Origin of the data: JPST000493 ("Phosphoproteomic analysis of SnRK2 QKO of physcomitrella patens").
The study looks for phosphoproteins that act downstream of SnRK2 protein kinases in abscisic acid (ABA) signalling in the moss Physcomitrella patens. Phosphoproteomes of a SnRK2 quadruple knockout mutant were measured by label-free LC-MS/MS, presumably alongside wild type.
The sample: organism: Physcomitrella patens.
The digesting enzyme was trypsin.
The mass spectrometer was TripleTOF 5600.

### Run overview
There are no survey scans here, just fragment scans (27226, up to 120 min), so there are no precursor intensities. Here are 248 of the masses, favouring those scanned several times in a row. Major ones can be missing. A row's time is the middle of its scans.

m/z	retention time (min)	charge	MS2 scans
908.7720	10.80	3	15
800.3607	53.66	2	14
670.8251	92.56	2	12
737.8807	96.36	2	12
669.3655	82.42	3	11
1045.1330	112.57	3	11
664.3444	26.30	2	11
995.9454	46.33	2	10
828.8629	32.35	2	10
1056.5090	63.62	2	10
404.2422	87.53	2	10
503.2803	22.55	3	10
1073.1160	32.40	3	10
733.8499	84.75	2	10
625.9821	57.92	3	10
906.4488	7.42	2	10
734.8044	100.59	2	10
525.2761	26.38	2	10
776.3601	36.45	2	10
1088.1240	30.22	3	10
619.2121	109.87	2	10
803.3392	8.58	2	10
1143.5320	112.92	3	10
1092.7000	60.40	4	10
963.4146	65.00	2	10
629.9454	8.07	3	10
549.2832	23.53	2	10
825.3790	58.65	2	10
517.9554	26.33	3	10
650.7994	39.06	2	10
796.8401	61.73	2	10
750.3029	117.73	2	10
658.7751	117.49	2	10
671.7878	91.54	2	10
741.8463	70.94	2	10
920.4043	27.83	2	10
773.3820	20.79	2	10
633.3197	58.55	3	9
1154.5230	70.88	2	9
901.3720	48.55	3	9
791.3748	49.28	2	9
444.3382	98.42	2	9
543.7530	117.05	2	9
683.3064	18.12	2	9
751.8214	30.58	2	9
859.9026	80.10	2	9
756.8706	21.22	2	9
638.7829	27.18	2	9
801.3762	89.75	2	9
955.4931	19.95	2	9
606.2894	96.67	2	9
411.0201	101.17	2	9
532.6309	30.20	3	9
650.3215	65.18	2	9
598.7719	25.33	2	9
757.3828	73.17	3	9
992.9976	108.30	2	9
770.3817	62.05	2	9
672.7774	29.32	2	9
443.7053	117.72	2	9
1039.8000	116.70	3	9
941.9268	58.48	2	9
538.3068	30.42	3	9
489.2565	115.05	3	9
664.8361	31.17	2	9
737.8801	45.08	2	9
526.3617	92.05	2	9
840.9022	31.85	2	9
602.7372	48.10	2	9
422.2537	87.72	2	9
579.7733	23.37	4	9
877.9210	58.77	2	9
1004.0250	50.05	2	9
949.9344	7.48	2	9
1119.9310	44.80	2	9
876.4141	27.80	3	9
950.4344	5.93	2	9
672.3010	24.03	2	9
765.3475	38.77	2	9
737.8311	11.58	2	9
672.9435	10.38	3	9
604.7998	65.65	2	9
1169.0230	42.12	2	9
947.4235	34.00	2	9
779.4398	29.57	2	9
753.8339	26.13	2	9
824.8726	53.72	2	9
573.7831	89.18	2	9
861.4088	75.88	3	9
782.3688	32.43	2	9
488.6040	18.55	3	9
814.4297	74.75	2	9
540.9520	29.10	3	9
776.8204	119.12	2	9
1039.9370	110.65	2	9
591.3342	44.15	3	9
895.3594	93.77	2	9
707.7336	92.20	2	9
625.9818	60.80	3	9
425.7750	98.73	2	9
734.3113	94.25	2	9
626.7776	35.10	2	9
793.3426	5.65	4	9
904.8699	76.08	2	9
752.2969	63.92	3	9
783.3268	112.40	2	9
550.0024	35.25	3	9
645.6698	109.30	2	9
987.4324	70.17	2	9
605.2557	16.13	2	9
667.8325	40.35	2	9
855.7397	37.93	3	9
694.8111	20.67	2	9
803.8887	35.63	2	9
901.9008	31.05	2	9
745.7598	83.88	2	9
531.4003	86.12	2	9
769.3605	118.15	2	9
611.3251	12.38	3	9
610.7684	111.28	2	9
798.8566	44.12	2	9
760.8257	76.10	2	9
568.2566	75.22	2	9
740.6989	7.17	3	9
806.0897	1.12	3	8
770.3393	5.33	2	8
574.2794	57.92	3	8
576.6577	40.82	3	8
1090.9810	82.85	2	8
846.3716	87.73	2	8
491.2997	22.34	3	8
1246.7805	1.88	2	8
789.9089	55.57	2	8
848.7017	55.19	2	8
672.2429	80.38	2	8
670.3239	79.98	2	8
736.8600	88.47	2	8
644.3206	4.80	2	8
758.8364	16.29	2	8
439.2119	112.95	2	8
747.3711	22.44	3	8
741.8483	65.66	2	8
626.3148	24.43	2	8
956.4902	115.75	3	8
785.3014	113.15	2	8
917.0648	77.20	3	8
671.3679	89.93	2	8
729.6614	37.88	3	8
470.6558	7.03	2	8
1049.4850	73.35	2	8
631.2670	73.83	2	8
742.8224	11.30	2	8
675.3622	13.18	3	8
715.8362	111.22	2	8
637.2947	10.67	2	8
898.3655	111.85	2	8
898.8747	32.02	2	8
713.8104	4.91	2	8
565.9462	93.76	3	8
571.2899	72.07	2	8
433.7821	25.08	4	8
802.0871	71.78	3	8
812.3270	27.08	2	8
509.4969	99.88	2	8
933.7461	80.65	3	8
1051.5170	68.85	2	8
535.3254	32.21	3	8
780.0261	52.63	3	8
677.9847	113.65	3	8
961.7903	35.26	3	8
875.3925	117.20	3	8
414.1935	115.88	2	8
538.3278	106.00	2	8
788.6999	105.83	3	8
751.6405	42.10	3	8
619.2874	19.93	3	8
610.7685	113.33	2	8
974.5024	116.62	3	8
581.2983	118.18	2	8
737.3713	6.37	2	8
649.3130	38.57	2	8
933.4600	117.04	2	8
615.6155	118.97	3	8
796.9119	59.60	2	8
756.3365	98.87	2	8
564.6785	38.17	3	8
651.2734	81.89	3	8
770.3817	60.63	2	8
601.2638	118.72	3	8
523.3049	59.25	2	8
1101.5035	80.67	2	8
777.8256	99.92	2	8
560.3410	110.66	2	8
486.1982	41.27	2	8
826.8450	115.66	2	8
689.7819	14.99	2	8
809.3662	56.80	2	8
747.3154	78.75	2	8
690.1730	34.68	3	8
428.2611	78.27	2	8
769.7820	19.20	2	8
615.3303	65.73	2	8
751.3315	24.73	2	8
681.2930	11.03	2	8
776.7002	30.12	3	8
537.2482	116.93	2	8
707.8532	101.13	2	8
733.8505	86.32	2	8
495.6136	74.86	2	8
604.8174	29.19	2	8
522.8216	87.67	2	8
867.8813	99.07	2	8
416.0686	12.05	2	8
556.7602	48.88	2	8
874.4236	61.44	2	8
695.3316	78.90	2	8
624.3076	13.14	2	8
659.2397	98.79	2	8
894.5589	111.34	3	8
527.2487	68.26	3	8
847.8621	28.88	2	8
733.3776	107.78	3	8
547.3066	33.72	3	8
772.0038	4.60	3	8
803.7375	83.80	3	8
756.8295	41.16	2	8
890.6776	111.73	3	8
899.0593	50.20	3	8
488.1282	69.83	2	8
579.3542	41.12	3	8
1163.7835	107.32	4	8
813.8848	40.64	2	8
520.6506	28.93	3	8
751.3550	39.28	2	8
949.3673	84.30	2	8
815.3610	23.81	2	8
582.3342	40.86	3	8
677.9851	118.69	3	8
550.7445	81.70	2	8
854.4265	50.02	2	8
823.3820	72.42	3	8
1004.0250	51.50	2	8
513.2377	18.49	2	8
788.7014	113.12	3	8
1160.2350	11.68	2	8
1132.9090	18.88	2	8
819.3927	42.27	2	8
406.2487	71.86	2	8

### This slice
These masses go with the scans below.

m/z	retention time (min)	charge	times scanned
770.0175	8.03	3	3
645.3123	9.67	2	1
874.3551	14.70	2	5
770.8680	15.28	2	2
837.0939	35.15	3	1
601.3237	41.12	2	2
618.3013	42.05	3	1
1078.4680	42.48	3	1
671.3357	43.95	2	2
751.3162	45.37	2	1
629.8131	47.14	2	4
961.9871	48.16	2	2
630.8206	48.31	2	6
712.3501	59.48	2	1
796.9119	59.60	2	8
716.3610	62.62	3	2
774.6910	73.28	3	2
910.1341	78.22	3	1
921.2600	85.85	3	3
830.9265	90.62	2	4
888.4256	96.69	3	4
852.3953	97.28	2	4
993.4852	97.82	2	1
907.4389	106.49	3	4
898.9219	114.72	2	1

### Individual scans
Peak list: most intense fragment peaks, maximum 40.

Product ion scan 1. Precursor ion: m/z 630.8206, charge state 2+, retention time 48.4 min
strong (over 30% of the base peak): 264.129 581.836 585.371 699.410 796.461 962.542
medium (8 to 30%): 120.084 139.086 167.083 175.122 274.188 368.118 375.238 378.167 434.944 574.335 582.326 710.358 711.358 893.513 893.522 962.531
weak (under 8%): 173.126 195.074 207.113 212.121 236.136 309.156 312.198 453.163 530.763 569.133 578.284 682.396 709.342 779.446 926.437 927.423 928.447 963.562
Assignments: {"a2": 173.126, "y1": 175.122, "y2": 274.188, "PPN internal": 309.156, "b3": 368.118, "y3": 375.238, "y9²⁺": 530.763, "b6-H3PO4": 578.284, "p-H3PO4²⁺": 581.836, "y5": 585.371, "y6-NH3": 682.396, "y6": 699.410, "y7-NH3": 779.446, "y7": 796.461, "y8": 893.522, "y9-H3PO4": 962.542}
Ranking:
  SLS[+79.9663]PPNPLTVR [very high, 98%]

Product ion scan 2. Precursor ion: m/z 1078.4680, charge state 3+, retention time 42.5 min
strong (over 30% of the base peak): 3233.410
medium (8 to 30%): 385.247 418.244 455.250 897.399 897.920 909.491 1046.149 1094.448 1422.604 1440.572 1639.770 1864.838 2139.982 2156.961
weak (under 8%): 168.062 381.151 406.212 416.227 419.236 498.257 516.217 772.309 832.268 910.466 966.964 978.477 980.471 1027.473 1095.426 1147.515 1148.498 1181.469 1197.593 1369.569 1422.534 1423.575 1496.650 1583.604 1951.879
Assignments: {"y9²⁺": 455.250, "y17²⁺": 897.399, "y9": 909.491, "b11": 1094.448, "y11": 1147.515, "b12": 1181.469, "b14": 1369.569, "b15": 1440.572, "y14": 1496.650, "y18": 1864.838, "y19": 1951.879, "y21": 2139.982, "p": 3233.410}
Ranking:
  SM[+15.9949]GSTDEEAGLSTSAPLSTTM[+15.9949]AS[+79.9663]PPSGGEPLR [high, 90%]

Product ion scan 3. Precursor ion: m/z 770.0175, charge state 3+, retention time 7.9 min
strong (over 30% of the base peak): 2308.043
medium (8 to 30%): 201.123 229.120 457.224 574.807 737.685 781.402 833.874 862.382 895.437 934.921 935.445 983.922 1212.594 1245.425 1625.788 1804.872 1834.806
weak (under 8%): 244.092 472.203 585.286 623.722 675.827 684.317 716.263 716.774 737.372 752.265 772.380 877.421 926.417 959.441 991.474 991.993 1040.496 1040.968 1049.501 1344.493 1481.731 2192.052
Assignments: {"a2": 201.123, "b2": 229.120, "DQ internal": 244.092, "b4": 457.224, "DIDQ internal": 472.203, "b5": 585.286, "p-H3PO4³⁺": 737.372, "y15²⁺": 833.874, "y16²⁺": 862.382, "y17-H3PO4²⁺": 877.421, "y9-CH4SO": 895.437, "y17²⁺": 926.417, "y18-H3PO4²⁺": 934.921, "y9": 959.441, "y18²⁺": 983.922, "y19-H3PO4²⁺": 991.474, "y11": 1212.594, "y14-H3PO4": 1481.731, "y16-H3PO4": 1625.788, "y17-NH3": 1834.806, "p": 2308.043}
Ranking:
  IDIDQGSLSS[+79.9663]PRGPSQNM[+15.9949]GPR [moderate, 75%]
  IDIDQGSLS[+79.9663]SPRGPSQNM[+15.9949]GPR [very low, 10%]
  IDIDQGS[+79.9663]LSSPRGPSQNM[+15.9949]GPR [very low, 5%]
Positional isomers that this scan does not fully resolve.

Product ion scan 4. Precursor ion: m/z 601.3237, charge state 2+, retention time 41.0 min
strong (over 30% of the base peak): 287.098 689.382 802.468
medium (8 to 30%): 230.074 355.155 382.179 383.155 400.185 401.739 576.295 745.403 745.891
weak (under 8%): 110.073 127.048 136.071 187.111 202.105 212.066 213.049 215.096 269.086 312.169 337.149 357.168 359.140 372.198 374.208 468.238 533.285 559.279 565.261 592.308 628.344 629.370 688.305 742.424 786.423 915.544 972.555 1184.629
Assignments: {"b2-H2O": 212.066, "b2-NH3": 213.049, "b2": 230.074, "b3-H2O": 269.086, "b3": 287.098, "b4-H2O": 382.179, "b4-NH3": 383.155, "b4": 400.185, "y7²⁺": 401.739, "p-H2O²⁺": 592.308, "y7": 802.468, "y8": 915.544, "y9": 972.555}
Ranking:
  NDGIVSVQELK [low, 55%]
  another sequence or form [low, 45%]

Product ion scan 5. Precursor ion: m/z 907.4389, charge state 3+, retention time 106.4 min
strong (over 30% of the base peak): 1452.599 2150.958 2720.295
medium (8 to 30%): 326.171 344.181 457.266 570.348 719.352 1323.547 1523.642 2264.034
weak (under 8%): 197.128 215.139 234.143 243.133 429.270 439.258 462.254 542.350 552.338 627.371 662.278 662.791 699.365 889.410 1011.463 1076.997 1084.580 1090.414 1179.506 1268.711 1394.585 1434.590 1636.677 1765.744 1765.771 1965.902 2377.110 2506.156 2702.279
Assignments: {"b2-H2O": 197.128, "b2": 215.139, "y2": 234.143, "EL internal": 243.133, "b3-H2O": 326.171, "b3": 344.181, "a4": 429.270, "b4-H2O": 439.258, "b4": 457.266, "y4": 462.254, "a5": 542.350, "b5-H2O": 552.338, "b5": 570.348, "b6": 627.371, "y7": 719.352, "b10": 1084.580, "b12": 1268.711, "y11-H2O": 1434.590, "y11": 1452.599, "y12": 1523.642, "y14": 1765.771, "y16": 1965.902, "y18": 2150.958, "y19": 2264.034, "y20": 2377.110, "y21": 2506.156, "p": 2720.295}
Ranking:
  LTELLGQTVELAPDC[+305.0682]IGAEVESK [high, 85%]
  another sequence or form [very low, 15%]

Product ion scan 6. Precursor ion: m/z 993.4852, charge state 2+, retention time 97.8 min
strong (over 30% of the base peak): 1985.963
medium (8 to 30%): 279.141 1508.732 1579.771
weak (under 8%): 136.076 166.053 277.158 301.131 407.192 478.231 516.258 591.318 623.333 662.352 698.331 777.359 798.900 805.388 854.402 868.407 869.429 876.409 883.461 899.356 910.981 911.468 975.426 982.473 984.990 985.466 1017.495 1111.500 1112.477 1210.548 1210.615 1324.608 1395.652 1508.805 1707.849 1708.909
Assignments: {"imm(Y)": 136.076, "y1": 166.053, "y2": 279.141, "b2": 301.131, "y3": 407.192, "y4": 478.231, "y5": 591.318, "y6": 662.352, "b12²⁺": 698.331, "b7": 868.407, "b8": 982.473, "p-NH3²⁺": 984.990, "b9": 1111.500, "b11": 1324.608, "b12": 1395.652, "b13": 1508.732, "b14": 1579.771, "b15": 1707.849, "p": 1985.963}
Ranking:
  YHPEVELNEVNALAQLM[+15.9949] [very high, 99%]

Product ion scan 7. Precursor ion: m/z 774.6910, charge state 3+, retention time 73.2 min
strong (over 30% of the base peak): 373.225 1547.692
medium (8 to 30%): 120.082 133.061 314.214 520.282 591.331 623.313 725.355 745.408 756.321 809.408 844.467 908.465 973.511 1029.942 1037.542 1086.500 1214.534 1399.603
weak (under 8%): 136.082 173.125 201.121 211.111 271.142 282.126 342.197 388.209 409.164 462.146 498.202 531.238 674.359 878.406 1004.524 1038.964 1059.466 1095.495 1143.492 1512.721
Assignments: {"imm(F)": 120.082, "y1": 133.061, "a2": 201.121, "b2-H2O": 211.111, "b15²⁺": 878.406, "b18-H2O²⁺": 1029.942, "b18²⁺": 1038.964, "b19-H2O²⁺": 1086.500, "b19²⁺": 1095.495, "b9": 1143.492, "b10": 1214.534, "b12": 1399.603, "b13": 1512.721}
Ranking:
  VEEINHEEYANALNESFSIN [moderate, 75%]
  another sequence or form [very low, 25%]

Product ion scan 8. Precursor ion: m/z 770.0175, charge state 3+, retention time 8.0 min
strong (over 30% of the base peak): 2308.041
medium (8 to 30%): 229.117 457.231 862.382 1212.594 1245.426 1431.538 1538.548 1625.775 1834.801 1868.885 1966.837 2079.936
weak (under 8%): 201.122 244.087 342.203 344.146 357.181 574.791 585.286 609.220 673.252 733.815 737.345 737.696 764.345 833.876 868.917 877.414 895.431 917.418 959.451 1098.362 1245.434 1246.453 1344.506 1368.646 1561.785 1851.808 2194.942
Assignments: {"a2": 201.122, "b2": 229.117, "b3": 342.203, "DID internal": 344.146, "b4": 457.231, "b5": 585.286, "y13²⁺": 733.815, "p-H3PO4³⁺": 737.345, "p-NH3³⁺": 764.345, "y15²⁺": 833.876, "y16²⁺": 862.382, "y17-H3PO4²⁺": 877.414, "y17-H2O²⁺": 917.418, "y9": 959.451, "y11": 1212.594, "y13-H3PO4": 1368.646, "y16-H3PO4": 1625.775, "y17-NH3": 1834.801, "y17": 1851.808, "y18-H3PO4": 1868.885, "y18": 1966.837, "y19": 2079.936, "y20": 2194.942, "p": 2308.041}
Ranking:
  IDIDQGSLSS[+79.9663]PRGPSQNM[+15.9949]GPR [moderate, 75%]
  IDIDQGSLS[+79.9663]SPRGPSQNM[+15.9949]GPR [very low, 10%]
Positional isomers that this scan does not fully resolve.

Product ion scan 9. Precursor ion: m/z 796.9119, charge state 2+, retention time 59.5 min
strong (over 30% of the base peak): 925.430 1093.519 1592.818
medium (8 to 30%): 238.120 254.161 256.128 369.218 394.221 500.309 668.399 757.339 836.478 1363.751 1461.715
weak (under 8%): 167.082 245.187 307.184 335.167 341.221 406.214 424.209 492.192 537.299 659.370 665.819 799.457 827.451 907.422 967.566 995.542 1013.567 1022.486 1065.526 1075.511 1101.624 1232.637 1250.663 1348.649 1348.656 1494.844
Assignments: no assignments
Ranking: no reliable match

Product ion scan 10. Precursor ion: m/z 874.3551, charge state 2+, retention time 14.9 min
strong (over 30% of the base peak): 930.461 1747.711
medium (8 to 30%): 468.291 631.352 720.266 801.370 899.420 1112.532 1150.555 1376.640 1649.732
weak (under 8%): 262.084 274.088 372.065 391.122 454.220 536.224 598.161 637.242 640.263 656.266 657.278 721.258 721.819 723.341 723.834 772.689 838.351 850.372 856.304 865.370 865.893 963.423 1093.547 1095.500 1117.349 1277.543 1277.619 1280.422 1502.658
Assignments: {"b3-H3PO4": 274.088, "b3": 372.065, "y4": 468.291, "b5": 598.161, "y5": 631.352, "b7-H3PO4": 720.266, "y13-H3PO4²⁺": 723.341, "y8": 930.461, "y9": 1093.547, "b10": 1117.349, "y10": 1150.555, "b11": 1280.422, "y12": 1376.640, "p": 1747.711}
Ranking:
  M[+15.9949]GS[+79.9663]PEGYPSDYPPVR [very high, 99%]

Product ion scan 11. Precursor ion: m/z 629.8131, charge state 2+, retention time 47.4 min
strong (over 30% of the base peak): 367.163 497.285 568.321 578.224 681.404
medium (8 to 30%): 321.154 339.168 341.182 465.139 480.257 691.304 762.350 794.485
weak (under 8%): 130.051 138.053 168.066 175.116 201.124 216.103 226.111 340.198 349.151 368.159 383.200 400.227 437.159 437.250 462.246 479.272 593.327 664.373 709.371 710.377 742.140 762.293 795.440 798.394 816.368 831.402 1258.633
Assignments: {"y1": 175.116, "b4-H3PO4": 367.163, "y3-NH3": 383.200, "y3": 400.227, "b4": 465.139, "y4-H2O": 479.272, "y4-NH3": 480.257, "y4": 497.285, "y5": 568.321, "b5": 578.224, "b6-H3PO4": 593.327, "b7-H3PO4": 664.373, "y6": 681.404, "b6": 691.304, "b7": 762.350, "y7": 794.485}
Ranking:
  [-17.0265]-QSS[+79.9663]VLLAPPQR [moderate, 80%]
  [-17.0265]-QS[+79.9663]SVLLAPPQR [very low, 15%]
Positional isomers that this scan does not fully resolve.

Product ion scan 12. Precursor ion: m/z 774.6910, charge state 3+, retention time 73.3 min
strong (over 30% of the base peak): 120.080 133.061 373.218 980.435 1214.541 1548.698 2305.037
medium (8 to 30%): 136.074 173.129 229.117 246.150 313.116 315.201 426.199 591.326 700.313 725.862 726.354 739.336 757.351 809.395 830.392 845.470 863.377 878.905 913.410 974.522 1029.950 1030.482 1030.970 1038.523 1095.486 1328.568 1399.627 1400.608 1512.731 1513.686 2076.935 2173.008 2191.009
Assignments: {"imm(F)": 120.080, "y1": 133.061, "imm(Y)": 136.074, "b2": 229.117, "y2": 246.150, "b7²⁺": 426.199, "b12²⁺": 700.313, "b16-NH3²⁺": 913.410, "b8": 980.435, "b18-H2O²⁺": 1029.950, "b19²⁺": 1095.486, "b10": 1214.541, "b11": 1328.568, "b12": 1399.627, "b18": 2076.935, "b19-NH3": 2173.008}
Ranking:
  VEEINHEEYANALNESFSIN [high, 90%]

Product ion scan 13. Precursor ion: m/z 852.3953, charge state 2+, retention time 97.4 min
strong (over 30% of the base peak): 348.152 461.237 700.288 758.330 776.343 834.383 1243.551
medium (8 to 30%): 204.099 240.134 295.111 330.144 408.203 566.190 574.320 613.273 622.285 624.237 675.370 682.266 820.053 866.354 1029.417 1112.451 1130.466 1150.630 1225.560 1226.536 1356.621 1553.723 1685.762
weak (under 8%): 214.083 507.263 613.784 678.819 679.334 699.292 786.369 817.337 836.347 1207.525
Assignments: {"y2": 204.099, "b2": 295.111, "y4-H2O": 330.144, "y4": 348.152, "b3": 408.203, "y5": 461.237, "b4": 507.263, "y6": 574.320, "b5": 622.285, "y7": 675.370, "b7": 866.354, "b8": 1029.417, "b9-H2O": 1112.451, "b9": 1130.466, "b10-H2O": 1225.560, "b10": 1243.551, "b11": 1356.621, "b14-H2O": 1553.723}
Ranking:
  FM[+15.9949]IVDDEYTIIGSAN [very high, 99%]

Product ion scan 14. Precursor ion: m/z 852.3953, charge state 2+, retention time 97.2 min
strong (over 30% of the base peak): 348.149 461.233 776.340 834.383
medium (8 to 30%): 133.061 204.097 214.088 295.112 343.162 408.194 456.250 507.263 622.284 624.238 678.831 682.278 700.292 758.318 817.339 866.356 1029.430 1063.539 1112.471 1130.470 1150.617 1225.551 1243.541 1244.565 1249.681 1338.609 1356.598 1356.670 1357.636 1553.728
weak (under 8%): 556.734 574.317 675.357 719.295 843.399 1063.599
The same precursor as scan 13 and at about the same time. Recurring here: that scan's b8, b9, b10, y2, y4, y5, y6 and y7.
Assignments: {"y1": 133.061, "y2": 204.097, "b2": 295.112, "y4": 348.149, "b3": 408.194, "y5": 461.233, "b4": 507.263, "y6": 574.317, "b5": 622.284, "y7": 675.357, "b6-H2O": 719.295, "p-H2O²⁺": 843.399, "b7": 866.356, "b8": 1029.430, "b9-H2O": 1112.471, "b9": 1130.470, "b10-H2O": 1225.551, "b10": 1243.541, "b11-H2O": 1338.609, "b14-H2O": 1553.728}
Ranking:
  FM[+15.9949]IVDDEYTIIGSAN [very high, 99%]

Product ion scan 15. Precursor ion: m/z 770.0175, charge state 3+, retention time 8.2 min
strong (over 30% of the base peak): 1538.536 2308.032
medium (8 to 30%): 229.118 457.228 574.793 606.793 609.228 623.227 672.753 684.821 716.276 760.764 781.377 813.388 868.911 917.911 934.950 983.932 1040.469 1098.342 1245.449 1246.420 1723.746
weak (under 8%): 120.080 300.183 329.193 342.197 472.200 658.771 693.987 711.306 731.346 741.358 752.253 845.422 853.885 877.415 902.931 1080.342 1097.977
Assignments: {"b2": 229.118, "y3": 329.193, "b3": 342.197, "b4": 457.228, "DIDQ internal": 472.200, "y11²⁺": 606.793, "y13-H3PO4²⁺": 684.821, "y14-H3PO4²⁺": 741.358, "y16-H3PO4²⁺": 813.388, "y16-NH3²⁺": 853.885, "y17-H3PO4²⁺": 877.415, "y17-NH3²⁺": 917.911, "y18-H3PO4²⁺": 934.950, "y18²⁺": 983.932, "y19²⁺": 1040.469, "y20²⁺": 1097.977, "y16": 1723.746, "p": 2308.032}
Ranking:
  IDIDQGSLSS[+79.9663]PRGPSQNM[+15.9949]GPR [moderate, 70%]
  IDIDQGSLS[+79.9663]SPRGPSQNM[+15.9949]GPR [very low, 15%]
Positional isomers that this scan does not fully resolve.

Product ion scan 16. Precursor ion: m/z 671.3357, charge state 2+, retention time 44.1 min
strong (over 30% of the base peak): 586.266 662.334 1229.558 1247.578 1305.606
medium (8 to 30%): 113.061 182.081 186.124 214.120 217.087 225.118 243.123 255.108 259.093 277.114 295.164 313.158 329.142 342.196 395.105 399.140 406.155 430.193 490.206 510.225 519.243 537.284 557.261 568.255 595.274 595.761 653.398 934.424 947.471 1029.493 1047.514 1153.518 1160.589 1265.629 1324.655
Assignments: {"y1": 182.081, "a2": 186.124, "b2": 214.120, "y2": 295.164, "b3": 329.142, "b4": 430.193, "FEEL internal": 519.243, "y4": 537.284, "p-H2O²⁺": 662.334, "b8": 934.424, "b9-H2O": 1029.493, "b9": 1047.514, "b10": 1160.589}
Ranking:
  NVDTVFEELLY [high, 90%]

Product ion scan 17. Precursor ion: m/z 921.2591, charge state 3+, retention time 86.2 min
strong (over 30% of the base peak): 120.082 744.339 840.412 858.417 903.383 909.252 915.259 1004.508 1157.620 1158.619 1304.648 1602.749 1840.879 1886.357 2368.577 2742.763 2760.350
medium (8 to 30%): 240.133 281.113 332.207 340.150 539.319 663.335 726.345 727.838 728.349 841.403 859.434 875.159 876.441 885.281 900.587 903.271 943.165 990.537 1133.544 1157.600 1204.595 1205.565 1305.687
Assignments: no assignments
Ranking: no peptide assigned

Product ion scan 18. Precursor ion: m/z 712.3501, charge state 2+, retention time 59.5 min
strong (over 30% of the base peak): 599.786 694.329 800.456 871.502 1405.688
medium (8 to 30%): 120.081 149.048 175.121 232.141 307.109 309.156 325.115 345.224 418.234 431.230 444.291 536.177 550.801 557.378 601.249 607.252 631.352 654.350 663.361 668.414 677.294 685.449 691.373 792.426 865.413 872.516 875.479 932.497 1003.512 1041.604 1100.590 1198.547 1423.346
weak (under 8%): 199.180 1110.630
Assignments: {"y1": 175.121, "y2": 232.141, "y3": 345.224, "y4": 444.291, "b5-NH3": 536.177, "y5": 557.378, "p-H3PO4²⁺": 663.361, "y6-NH3": 668.414, "y7": 800.456, "y8": 871.502, "y10": 1041.604, "y11-H3PO4": 1110.630}
Ranking:
  QSS[+79.9663]GLADQLVLGR [moderate, 75%]
  QS[+79.9663]SGLADQLVLGR [very low, 25%]
Positional isomers that this scan does not fully resolve.

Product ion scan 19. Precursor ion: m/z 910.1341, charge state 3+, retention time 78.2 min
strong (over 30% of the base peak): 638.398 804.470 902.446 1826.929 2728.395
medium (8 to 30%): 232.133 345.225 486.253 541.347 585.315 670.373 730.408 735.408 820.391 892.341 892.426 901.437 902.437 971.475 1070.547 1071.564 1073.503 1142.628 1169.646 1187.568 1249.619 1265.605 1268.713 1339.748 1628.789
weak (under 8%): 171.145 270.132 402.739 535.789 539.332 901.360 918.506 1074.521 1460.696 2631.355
Assignments: {"y3": 345.225, "y8-H3PO4²⁺": 402.739, "b5": 539.332, "y5": 541.347, "b11²⁺": 585.315, "y6": 638.398, "b13²⁺": 670.373, "y8-H3PO4": 804.470, "y8": 902.446, "y9-H3PO4": 918.506, "y10": 1073.503, "b11": 1169.646, "y11": 1187.568, "y24²⁺": 1265.605, "b12": 1268.713, "b13": 1339.748, "y14": 1460.696, "b18": 1826.929, "p": 2728.395}
Ranking:
  VVPSRPSIEGFVATTNGNPS[+79.9663]PPVLGR [high, 90%]

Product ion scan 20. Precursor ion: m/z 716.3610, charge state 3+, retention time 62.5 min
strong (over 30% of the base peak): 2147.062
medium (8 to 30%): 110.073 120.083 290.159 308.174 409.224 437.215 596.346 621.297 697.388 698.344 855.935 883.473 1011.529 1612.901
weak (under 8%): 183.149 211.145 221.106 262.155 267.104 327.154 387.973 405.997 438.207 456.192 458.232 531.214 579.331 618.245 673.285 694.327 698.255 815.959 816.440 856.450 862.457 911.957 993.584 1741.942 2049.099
Assignments: {"imm(H)": 110.073, "imm(F)": 120.083, "PL-CO internal": 183.149, "PL internal": 211.145, "y2": 262.155, "b3-H2O": 290.159, "b3": 308.174, "y3": 409.224, "b4": 437.215, "y5": 621.297, "y12²⁺": 694.327, "y15²⁺": 855.935, "y16-NH3²⁺": 911.957, "y15-H3PO4": 1612.901, "y16-H3PO4": 1741.942}
Ranking:
  GLHEPLLGSSLVRS[+79.9663]PDFSR [moderate, 75%]
  GLHEPLLGSS[+79.9663]LVRSPDFSR [very low, 10%]
  GLHEPLLGS[+79.9663]SLVRSPDFSR [very low, 5%]
Positional isomers that this scan does not fully resolve.

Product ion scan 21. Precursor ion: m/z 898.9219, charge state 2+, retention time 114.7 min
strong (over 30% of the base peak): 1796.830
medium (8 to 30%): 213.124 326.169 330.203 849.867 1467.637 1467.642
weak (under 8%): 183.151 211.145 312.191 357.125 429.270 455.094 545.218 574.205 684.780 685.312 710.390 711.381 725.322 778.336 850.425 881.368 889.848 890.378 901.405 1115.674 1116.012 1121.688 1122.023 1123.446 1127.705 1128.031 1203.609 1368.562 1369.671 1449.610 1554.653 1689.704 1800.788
Assignments: {"y3-H2O": 312.191, "y3": 330.203, "y4": 429.270, "b12²⁺": 684.780, "b13-H2O²⁺": 725.322, "b7": 881.368, "b12": 1368.562, "b13-H3PO4": 1369.671, "b13-H2O": 1449.610, "b13": 1467.637, "p": 1796.830}
Ranking:
  S[+79.9663]PHQHTLSNSAQVPLT [low, 45%]
  SPHQHT[+79.9663]LSNSAQVPLT [very low, 5%]
  another sequence or form [low, 50%]
Positional isomers that this scan does not fully resolve.

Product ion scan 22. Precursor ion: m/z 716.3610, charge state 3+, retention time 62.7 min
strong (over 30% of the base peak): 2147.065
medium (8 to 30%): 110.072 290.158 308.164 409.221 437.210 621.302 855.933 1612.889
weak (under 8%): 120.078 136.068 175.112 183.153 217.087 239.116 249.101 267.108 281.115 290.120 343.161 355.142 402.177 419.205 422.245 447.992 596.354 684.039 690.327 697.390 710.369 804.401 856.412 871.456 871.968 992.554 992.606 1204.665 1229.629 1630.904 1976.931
Assignments: {"imm(H)": 110.072, "imm(F)": 120.078, "b3-H2O": 290.158, "y3": 409.221, "b4-H2O": 419.205, "b4": 437.210, "y5": 621.302, "y6-H3PO4": 690.327, "p-H2O³⁺": 710.369, "y15²⁺": 855.933, "y16-H3PO4²⁺": 871.456, "y15-H3PO4": 1612.889, "y17": 1976.931, "p": 2147.065}
Ranking:
  GLHEPLLGSSLVRS[+79.9663]PDFSR [high, 85%]
  another sequence or form [very low, 15%]

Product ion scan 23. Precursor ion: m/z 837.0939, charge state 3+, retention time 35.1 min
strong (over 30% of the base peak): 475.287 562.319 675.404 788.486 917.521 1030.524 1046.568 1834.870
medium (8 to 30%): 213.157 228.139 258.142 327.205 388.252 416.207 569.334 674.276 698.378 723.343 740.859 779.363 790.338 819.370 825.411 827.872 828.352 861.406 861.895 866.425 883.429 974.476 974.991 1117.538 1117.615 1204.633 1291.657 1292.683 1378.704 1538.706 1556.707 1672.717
Assignments: {"b2": 213.157, "y2-NH3": 258.142, "b3": 327.205, "y3": 388.252, "y4": 475.287, "y5": 562.319, "b5": 569.334, "y6": 675.404, "b6": 698.378, "y7": 788.486, "b9-NH3": 866.425, "y8": 917.521, "b10": 1030.524, "y9": 1046.568, "y10": 1117.615, "y11": 1204.633, "y12": 1291.657, "y13": 1378.704, "b18": 1834.870}
Ranking:
  VLNLEEGGAFTSSSAEEILSSLQK [very high, 99%]

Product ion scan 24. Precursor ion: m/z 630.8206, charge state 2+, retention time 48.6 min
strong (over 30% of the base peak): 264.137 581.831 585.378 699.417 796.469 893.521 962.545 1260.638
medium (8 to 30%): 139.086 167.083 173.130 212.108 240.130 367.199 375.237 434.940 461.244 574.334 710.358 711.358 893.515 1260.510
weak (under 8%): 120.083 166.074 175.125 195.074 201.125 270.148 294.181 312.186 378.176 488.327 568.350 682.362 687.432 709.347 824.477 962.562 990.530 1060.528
The same precursor as scan 1 and at about the same time. Recurring here: scan 1's y3, y5, y6, y7 and y8.
Assignments: {"a2": 173.130, "b2": 201.125, "b3-H3PO4": 270.148, "b4-H3PO4": 367.199, "y3": 375.237, "y4": 488.327, "y5-NH3": 568.350, "p-H3PO4²⁺": 581.831, "y5": 585.378, "y6": 699.417, "y7": 796.469, "y8": 893.521, "y9-H3PO4": 962.545, "y9": 1060.528, "p": 1260.638}
Ranking:
  SLS[+79.9663]PPNPLTVR [very high, 99%]

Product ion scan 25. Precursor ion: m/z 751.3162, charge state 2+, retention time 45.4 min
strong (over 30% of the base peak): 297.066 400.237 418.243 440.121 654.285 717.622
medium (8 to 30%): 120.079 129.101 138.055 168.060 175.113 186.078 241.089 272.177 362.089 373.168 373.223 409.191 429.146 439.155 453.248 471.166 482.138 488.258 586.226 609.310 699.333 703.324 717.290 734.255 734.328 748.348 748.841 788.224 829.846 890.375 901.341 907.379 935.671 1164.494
Assignments: no assignments
Ranking: no confident match

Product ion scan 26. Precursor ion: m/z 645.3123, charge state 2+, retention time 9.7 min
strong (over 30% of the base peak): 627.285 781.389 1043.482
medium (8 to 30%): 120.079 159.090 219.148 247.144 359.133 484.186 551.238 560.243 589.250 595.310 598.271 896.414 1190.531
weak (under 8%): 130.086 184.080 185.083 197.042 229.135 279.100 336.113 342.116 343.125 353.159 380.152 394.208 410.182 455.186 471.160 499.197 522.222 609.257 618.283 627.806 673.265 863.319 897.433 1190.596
Assignments: {"imm(F)": 120.079, "y1-NH3": 130.086, "imm(W)": 159.090, "a2": 219.148, "b2-H2O": 229.135, "b2": 247.144, "DY internal": 279.100, "DWG internal": 359.133, "b3": 394.208, "y5": 595.310, "y6": 781.389, "y7": 896.414, "y8": 1043.482}
Ranking:
  VFFDWGDYLK [very high, 99%]

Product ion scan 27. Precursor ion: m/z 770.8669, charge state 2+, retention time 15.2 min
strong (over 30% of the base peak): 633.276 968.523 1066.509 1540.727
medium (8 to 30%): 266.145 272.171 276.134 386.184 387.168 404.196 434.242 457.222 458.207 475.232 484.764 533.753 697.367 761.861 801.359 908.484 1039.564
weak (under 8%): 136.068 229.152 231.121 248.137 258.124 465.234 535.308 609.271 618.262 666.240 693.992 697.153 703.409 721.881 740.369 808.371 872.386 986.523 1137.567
Assignments: {"a2": 248.137, "b2-H2O": 258.124, "y2": 272.171, "b2": 276.134, "b3-H2O": 386.184, "b3-NH3": 387.168, "b3": 404.196, "PPAPA internal": 434.242, "b4-H2O": 457.222, "b4-NH3": 458.207, "b4": 475.232, "y10-H3PO4²⁺": 484.764, "y10²⁺": 533.753, "y5-H3PO4": 535.308, "y5": 633.276, "p-H3PO4²⁺": 721.881, "b7": 740.369, "p-H2O²⁺": 761.861, "y7": 801.359, "y8": 872.386, "y10-H3PO4": 968.523, "y11-H3PO4": 1039.564, "y10": 1066.509, "y11": 1137.567, "p": 1540.727}
Ranking:
  QFQAPPAPAPPS[+79.9663]PR [very high, 99%]

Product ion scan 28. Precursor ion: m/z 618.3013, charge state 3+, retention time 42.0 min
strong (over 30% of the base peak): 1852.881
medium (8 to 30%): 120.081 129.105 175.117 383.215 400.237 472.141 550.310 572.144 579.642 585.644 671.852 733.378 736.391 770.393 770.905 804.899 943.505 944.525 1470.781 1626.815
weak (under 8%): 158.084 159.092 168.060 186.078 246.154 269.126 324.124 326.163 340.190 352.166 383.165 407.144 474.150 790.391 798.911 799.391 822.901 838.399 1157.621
Assignments: {"imm(F)": 120.081, "imm(W)": 159.092, "y1": 175.117, "y2": 246.154, "y4": 400.237, "y9²⁺": 550.310, "p-H3PO4³⁺": 585.644, "y12²⁺": 671.852, "y6": 733.378, "y15-H3PO4²⁺": 770.393, "y8": 943.505, "y14": 1470.781, "y16-H3PO4": 1626.815, "p": 1852.881}
Ranking:
  KSS[+79.9663]GAGADRPLWFPGAR [high, 95%]
  KS[+79.9663]SGAGADRPLWFPGAR [very low, 5%]
Positional isomers that this scan does not fully resolve.

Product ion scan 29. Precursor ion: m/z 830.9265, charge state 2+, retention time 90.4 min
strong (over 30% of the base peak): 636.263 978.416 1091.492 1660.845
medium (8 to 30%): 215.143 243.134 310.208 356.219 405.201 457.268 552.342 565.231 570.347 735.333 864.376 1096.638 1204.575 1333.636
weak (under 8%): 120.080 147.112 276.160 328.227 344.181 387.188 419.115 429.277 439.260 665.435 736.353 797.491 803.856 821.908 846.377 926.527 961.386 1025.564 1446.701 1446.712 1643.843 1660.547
Assignments: {"y1": 147.112, "b2": 215.143, "IE internal": 243.134, "y2": 276.160, "b3-H2O": 310.208, "b3": 328.227, "TIE internal": 344.181, "IEL internal": 356.219, "y3-H2O": 387.188, "y3": 405.201, "b4-H2O": 439.260, "b4": 457.268, "b5-H2O": 552.342, "y4": 565.231, "b5": 570.347, "y5": 636.263, "b6-H2O": 665.435, "y6": 735.333, "b7": 797.491, "p-H2O²⁺": 821.908, "y7-H2O": 846.377, "y7": 864.376, "b8": 926.527, "y8-NH3": 961.386, "y8": 978.416, "y9": 1091.492, "b10": 1096.638, "y10": 1204.575, "y11": 1333.636, "y12": 1446.712, "p": 1660.845}
Ranking:
  LTIELINEVAC[+57.0215]EEK [very high, 99%]

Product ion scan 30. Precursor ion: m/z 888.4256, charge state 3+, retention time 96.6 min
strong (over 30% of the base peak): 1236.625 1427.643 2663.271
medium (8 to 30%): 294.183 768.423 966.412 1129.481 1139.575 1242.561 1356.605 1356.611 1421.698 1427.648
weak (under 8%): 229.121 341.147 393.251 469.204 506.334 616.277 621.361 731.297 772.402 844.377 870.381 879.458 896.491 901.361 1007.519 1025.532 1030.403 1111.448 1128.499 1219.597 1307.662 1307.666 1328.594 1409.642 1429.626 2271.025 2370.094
Assignments: {"b2": 229.121, "y2": 294.183, "PNE internal": 341.147, "y3": 393.251, "PNEQ internal": 469.204, "y4": 506.334, "PNEQF internal": 616.277, "y5": 621.361, "PNEQFD internal": 731.297, "y6": 768.423, "y7-NH3": 879.458, "y7": 896.491, "b8": 966.412, "y8-H2O": 1007.519, "y8": 1025.532, "b9": 1129.481, "y9": 1139.575, "y10-NH3": 1219.597, "y10": 1236.625, "b10": 1242.561, "y11": 1307.662, "b11": 1356.605, "b12-H2O": 1409.642, "y12": 1421.698, "b12": 1427.643, "b19": 2271.025, "b20": 2370.094, "p": 2663.271}
Ranking:
  VEELNHEDYLNAPNEQFDIVFK [very high, 99%]

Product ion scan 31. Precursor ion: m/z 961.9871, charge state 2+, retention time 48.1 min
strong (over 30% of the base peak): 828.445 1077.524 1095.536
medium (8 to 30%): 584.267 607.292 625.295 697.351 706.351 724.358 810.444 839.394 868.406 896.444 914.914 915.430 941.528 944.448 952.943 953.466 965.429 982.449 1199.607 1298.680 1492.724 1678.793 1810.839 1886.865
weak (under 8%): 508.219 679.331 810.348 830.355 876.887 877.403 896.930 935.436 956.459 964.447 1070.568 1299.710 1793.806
Assignments: {"b4-H2O": 508.219, "PSNVAD internal": 584.267, "b5-H2O": 607.292, "b5": 625.295, "b6-H2O": 706.351, "b6": 724.358, "y8": 828.445, "y9": 941.528, "p-NH3²⁺": 953.466, "b8-H2O": 964.447, "b8-NH3": 965.429, "b8": 982.449, "y10": 1070.568, "b9-H2O": 1077.524, "b9": 1095.536, "y11": 1199.607, "y12": 1298.680, "b13": 1492.724, "b15": 1678.793}
Ranking:
  FYNTVVEELPSNVADLL [high, 90%]

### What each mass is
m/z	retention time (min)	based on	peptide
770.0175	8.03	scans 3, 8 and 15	IDIDQGSLSS[+79.9663]PRGPSQNM[+15.9949]GPR (site uncertain)
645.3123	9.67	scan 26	VFFDWGDYLK
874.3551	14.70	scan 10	M[+15.9949]GS[+79.9663]PEGYPSDYPPVR
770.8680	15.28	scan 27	QFQAPPAPAPPS[+79.9663]PR
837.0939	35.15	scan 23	VLNLEEGGAFTSSSAEEILSSLQK
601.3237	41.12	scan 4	NDGIVSVQELK (uncertain)
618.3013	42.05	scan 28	KSS[+79.9663]GAGADRPLWFPGAR (site uncertain)
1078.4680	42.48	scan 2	SM[+15.9949]GSTDEEAGLSTSAPLSTTM[+15.9949]AS[+79.9663]PPSGGEPLR
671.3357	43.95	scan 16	NVDTVFEELLY
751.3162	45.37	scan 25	unknown
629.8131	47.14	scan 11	[-17.0265]-QSS[+79.9663]VLLAPPQR (site uncertain)
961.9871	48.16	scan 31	FYNTVVEELPSNVADLL
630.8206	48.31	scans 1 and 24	SLS[+79.9663]PPNPLTVR
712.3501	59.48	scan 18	QSS[+79.9663]GLADQLVLGR (site uncertain)
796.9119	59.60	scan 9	unknown
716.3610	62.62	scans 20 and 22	GLHEPLLGSSLVRS[+79.9663]PDFSR
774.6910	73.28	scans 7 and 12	VEEINHEEYANALNESFSIN
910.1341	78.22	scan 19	VVPSRPSIEGFVATTNGNPS[+79.9663]PPVLGR
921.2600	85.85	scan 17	unknown
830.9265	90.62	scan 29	LTIELINEVAC[+57.0215]EEK
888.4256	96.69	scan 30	VEELNHEDYLNAPNEQFDIVFK
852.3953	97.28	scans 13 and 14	FM[+15.9949]IVDDEYTIIGSAN
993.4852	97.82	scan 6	YHPEVELNEVNALAQLM[+15.9949]
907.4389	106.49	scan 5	LTELLGQTVELAPDC[+305.0682]IGAEVESK
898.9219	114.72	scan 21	S[+79.9663]PHQHTLSNSAQVPLT (only a guess)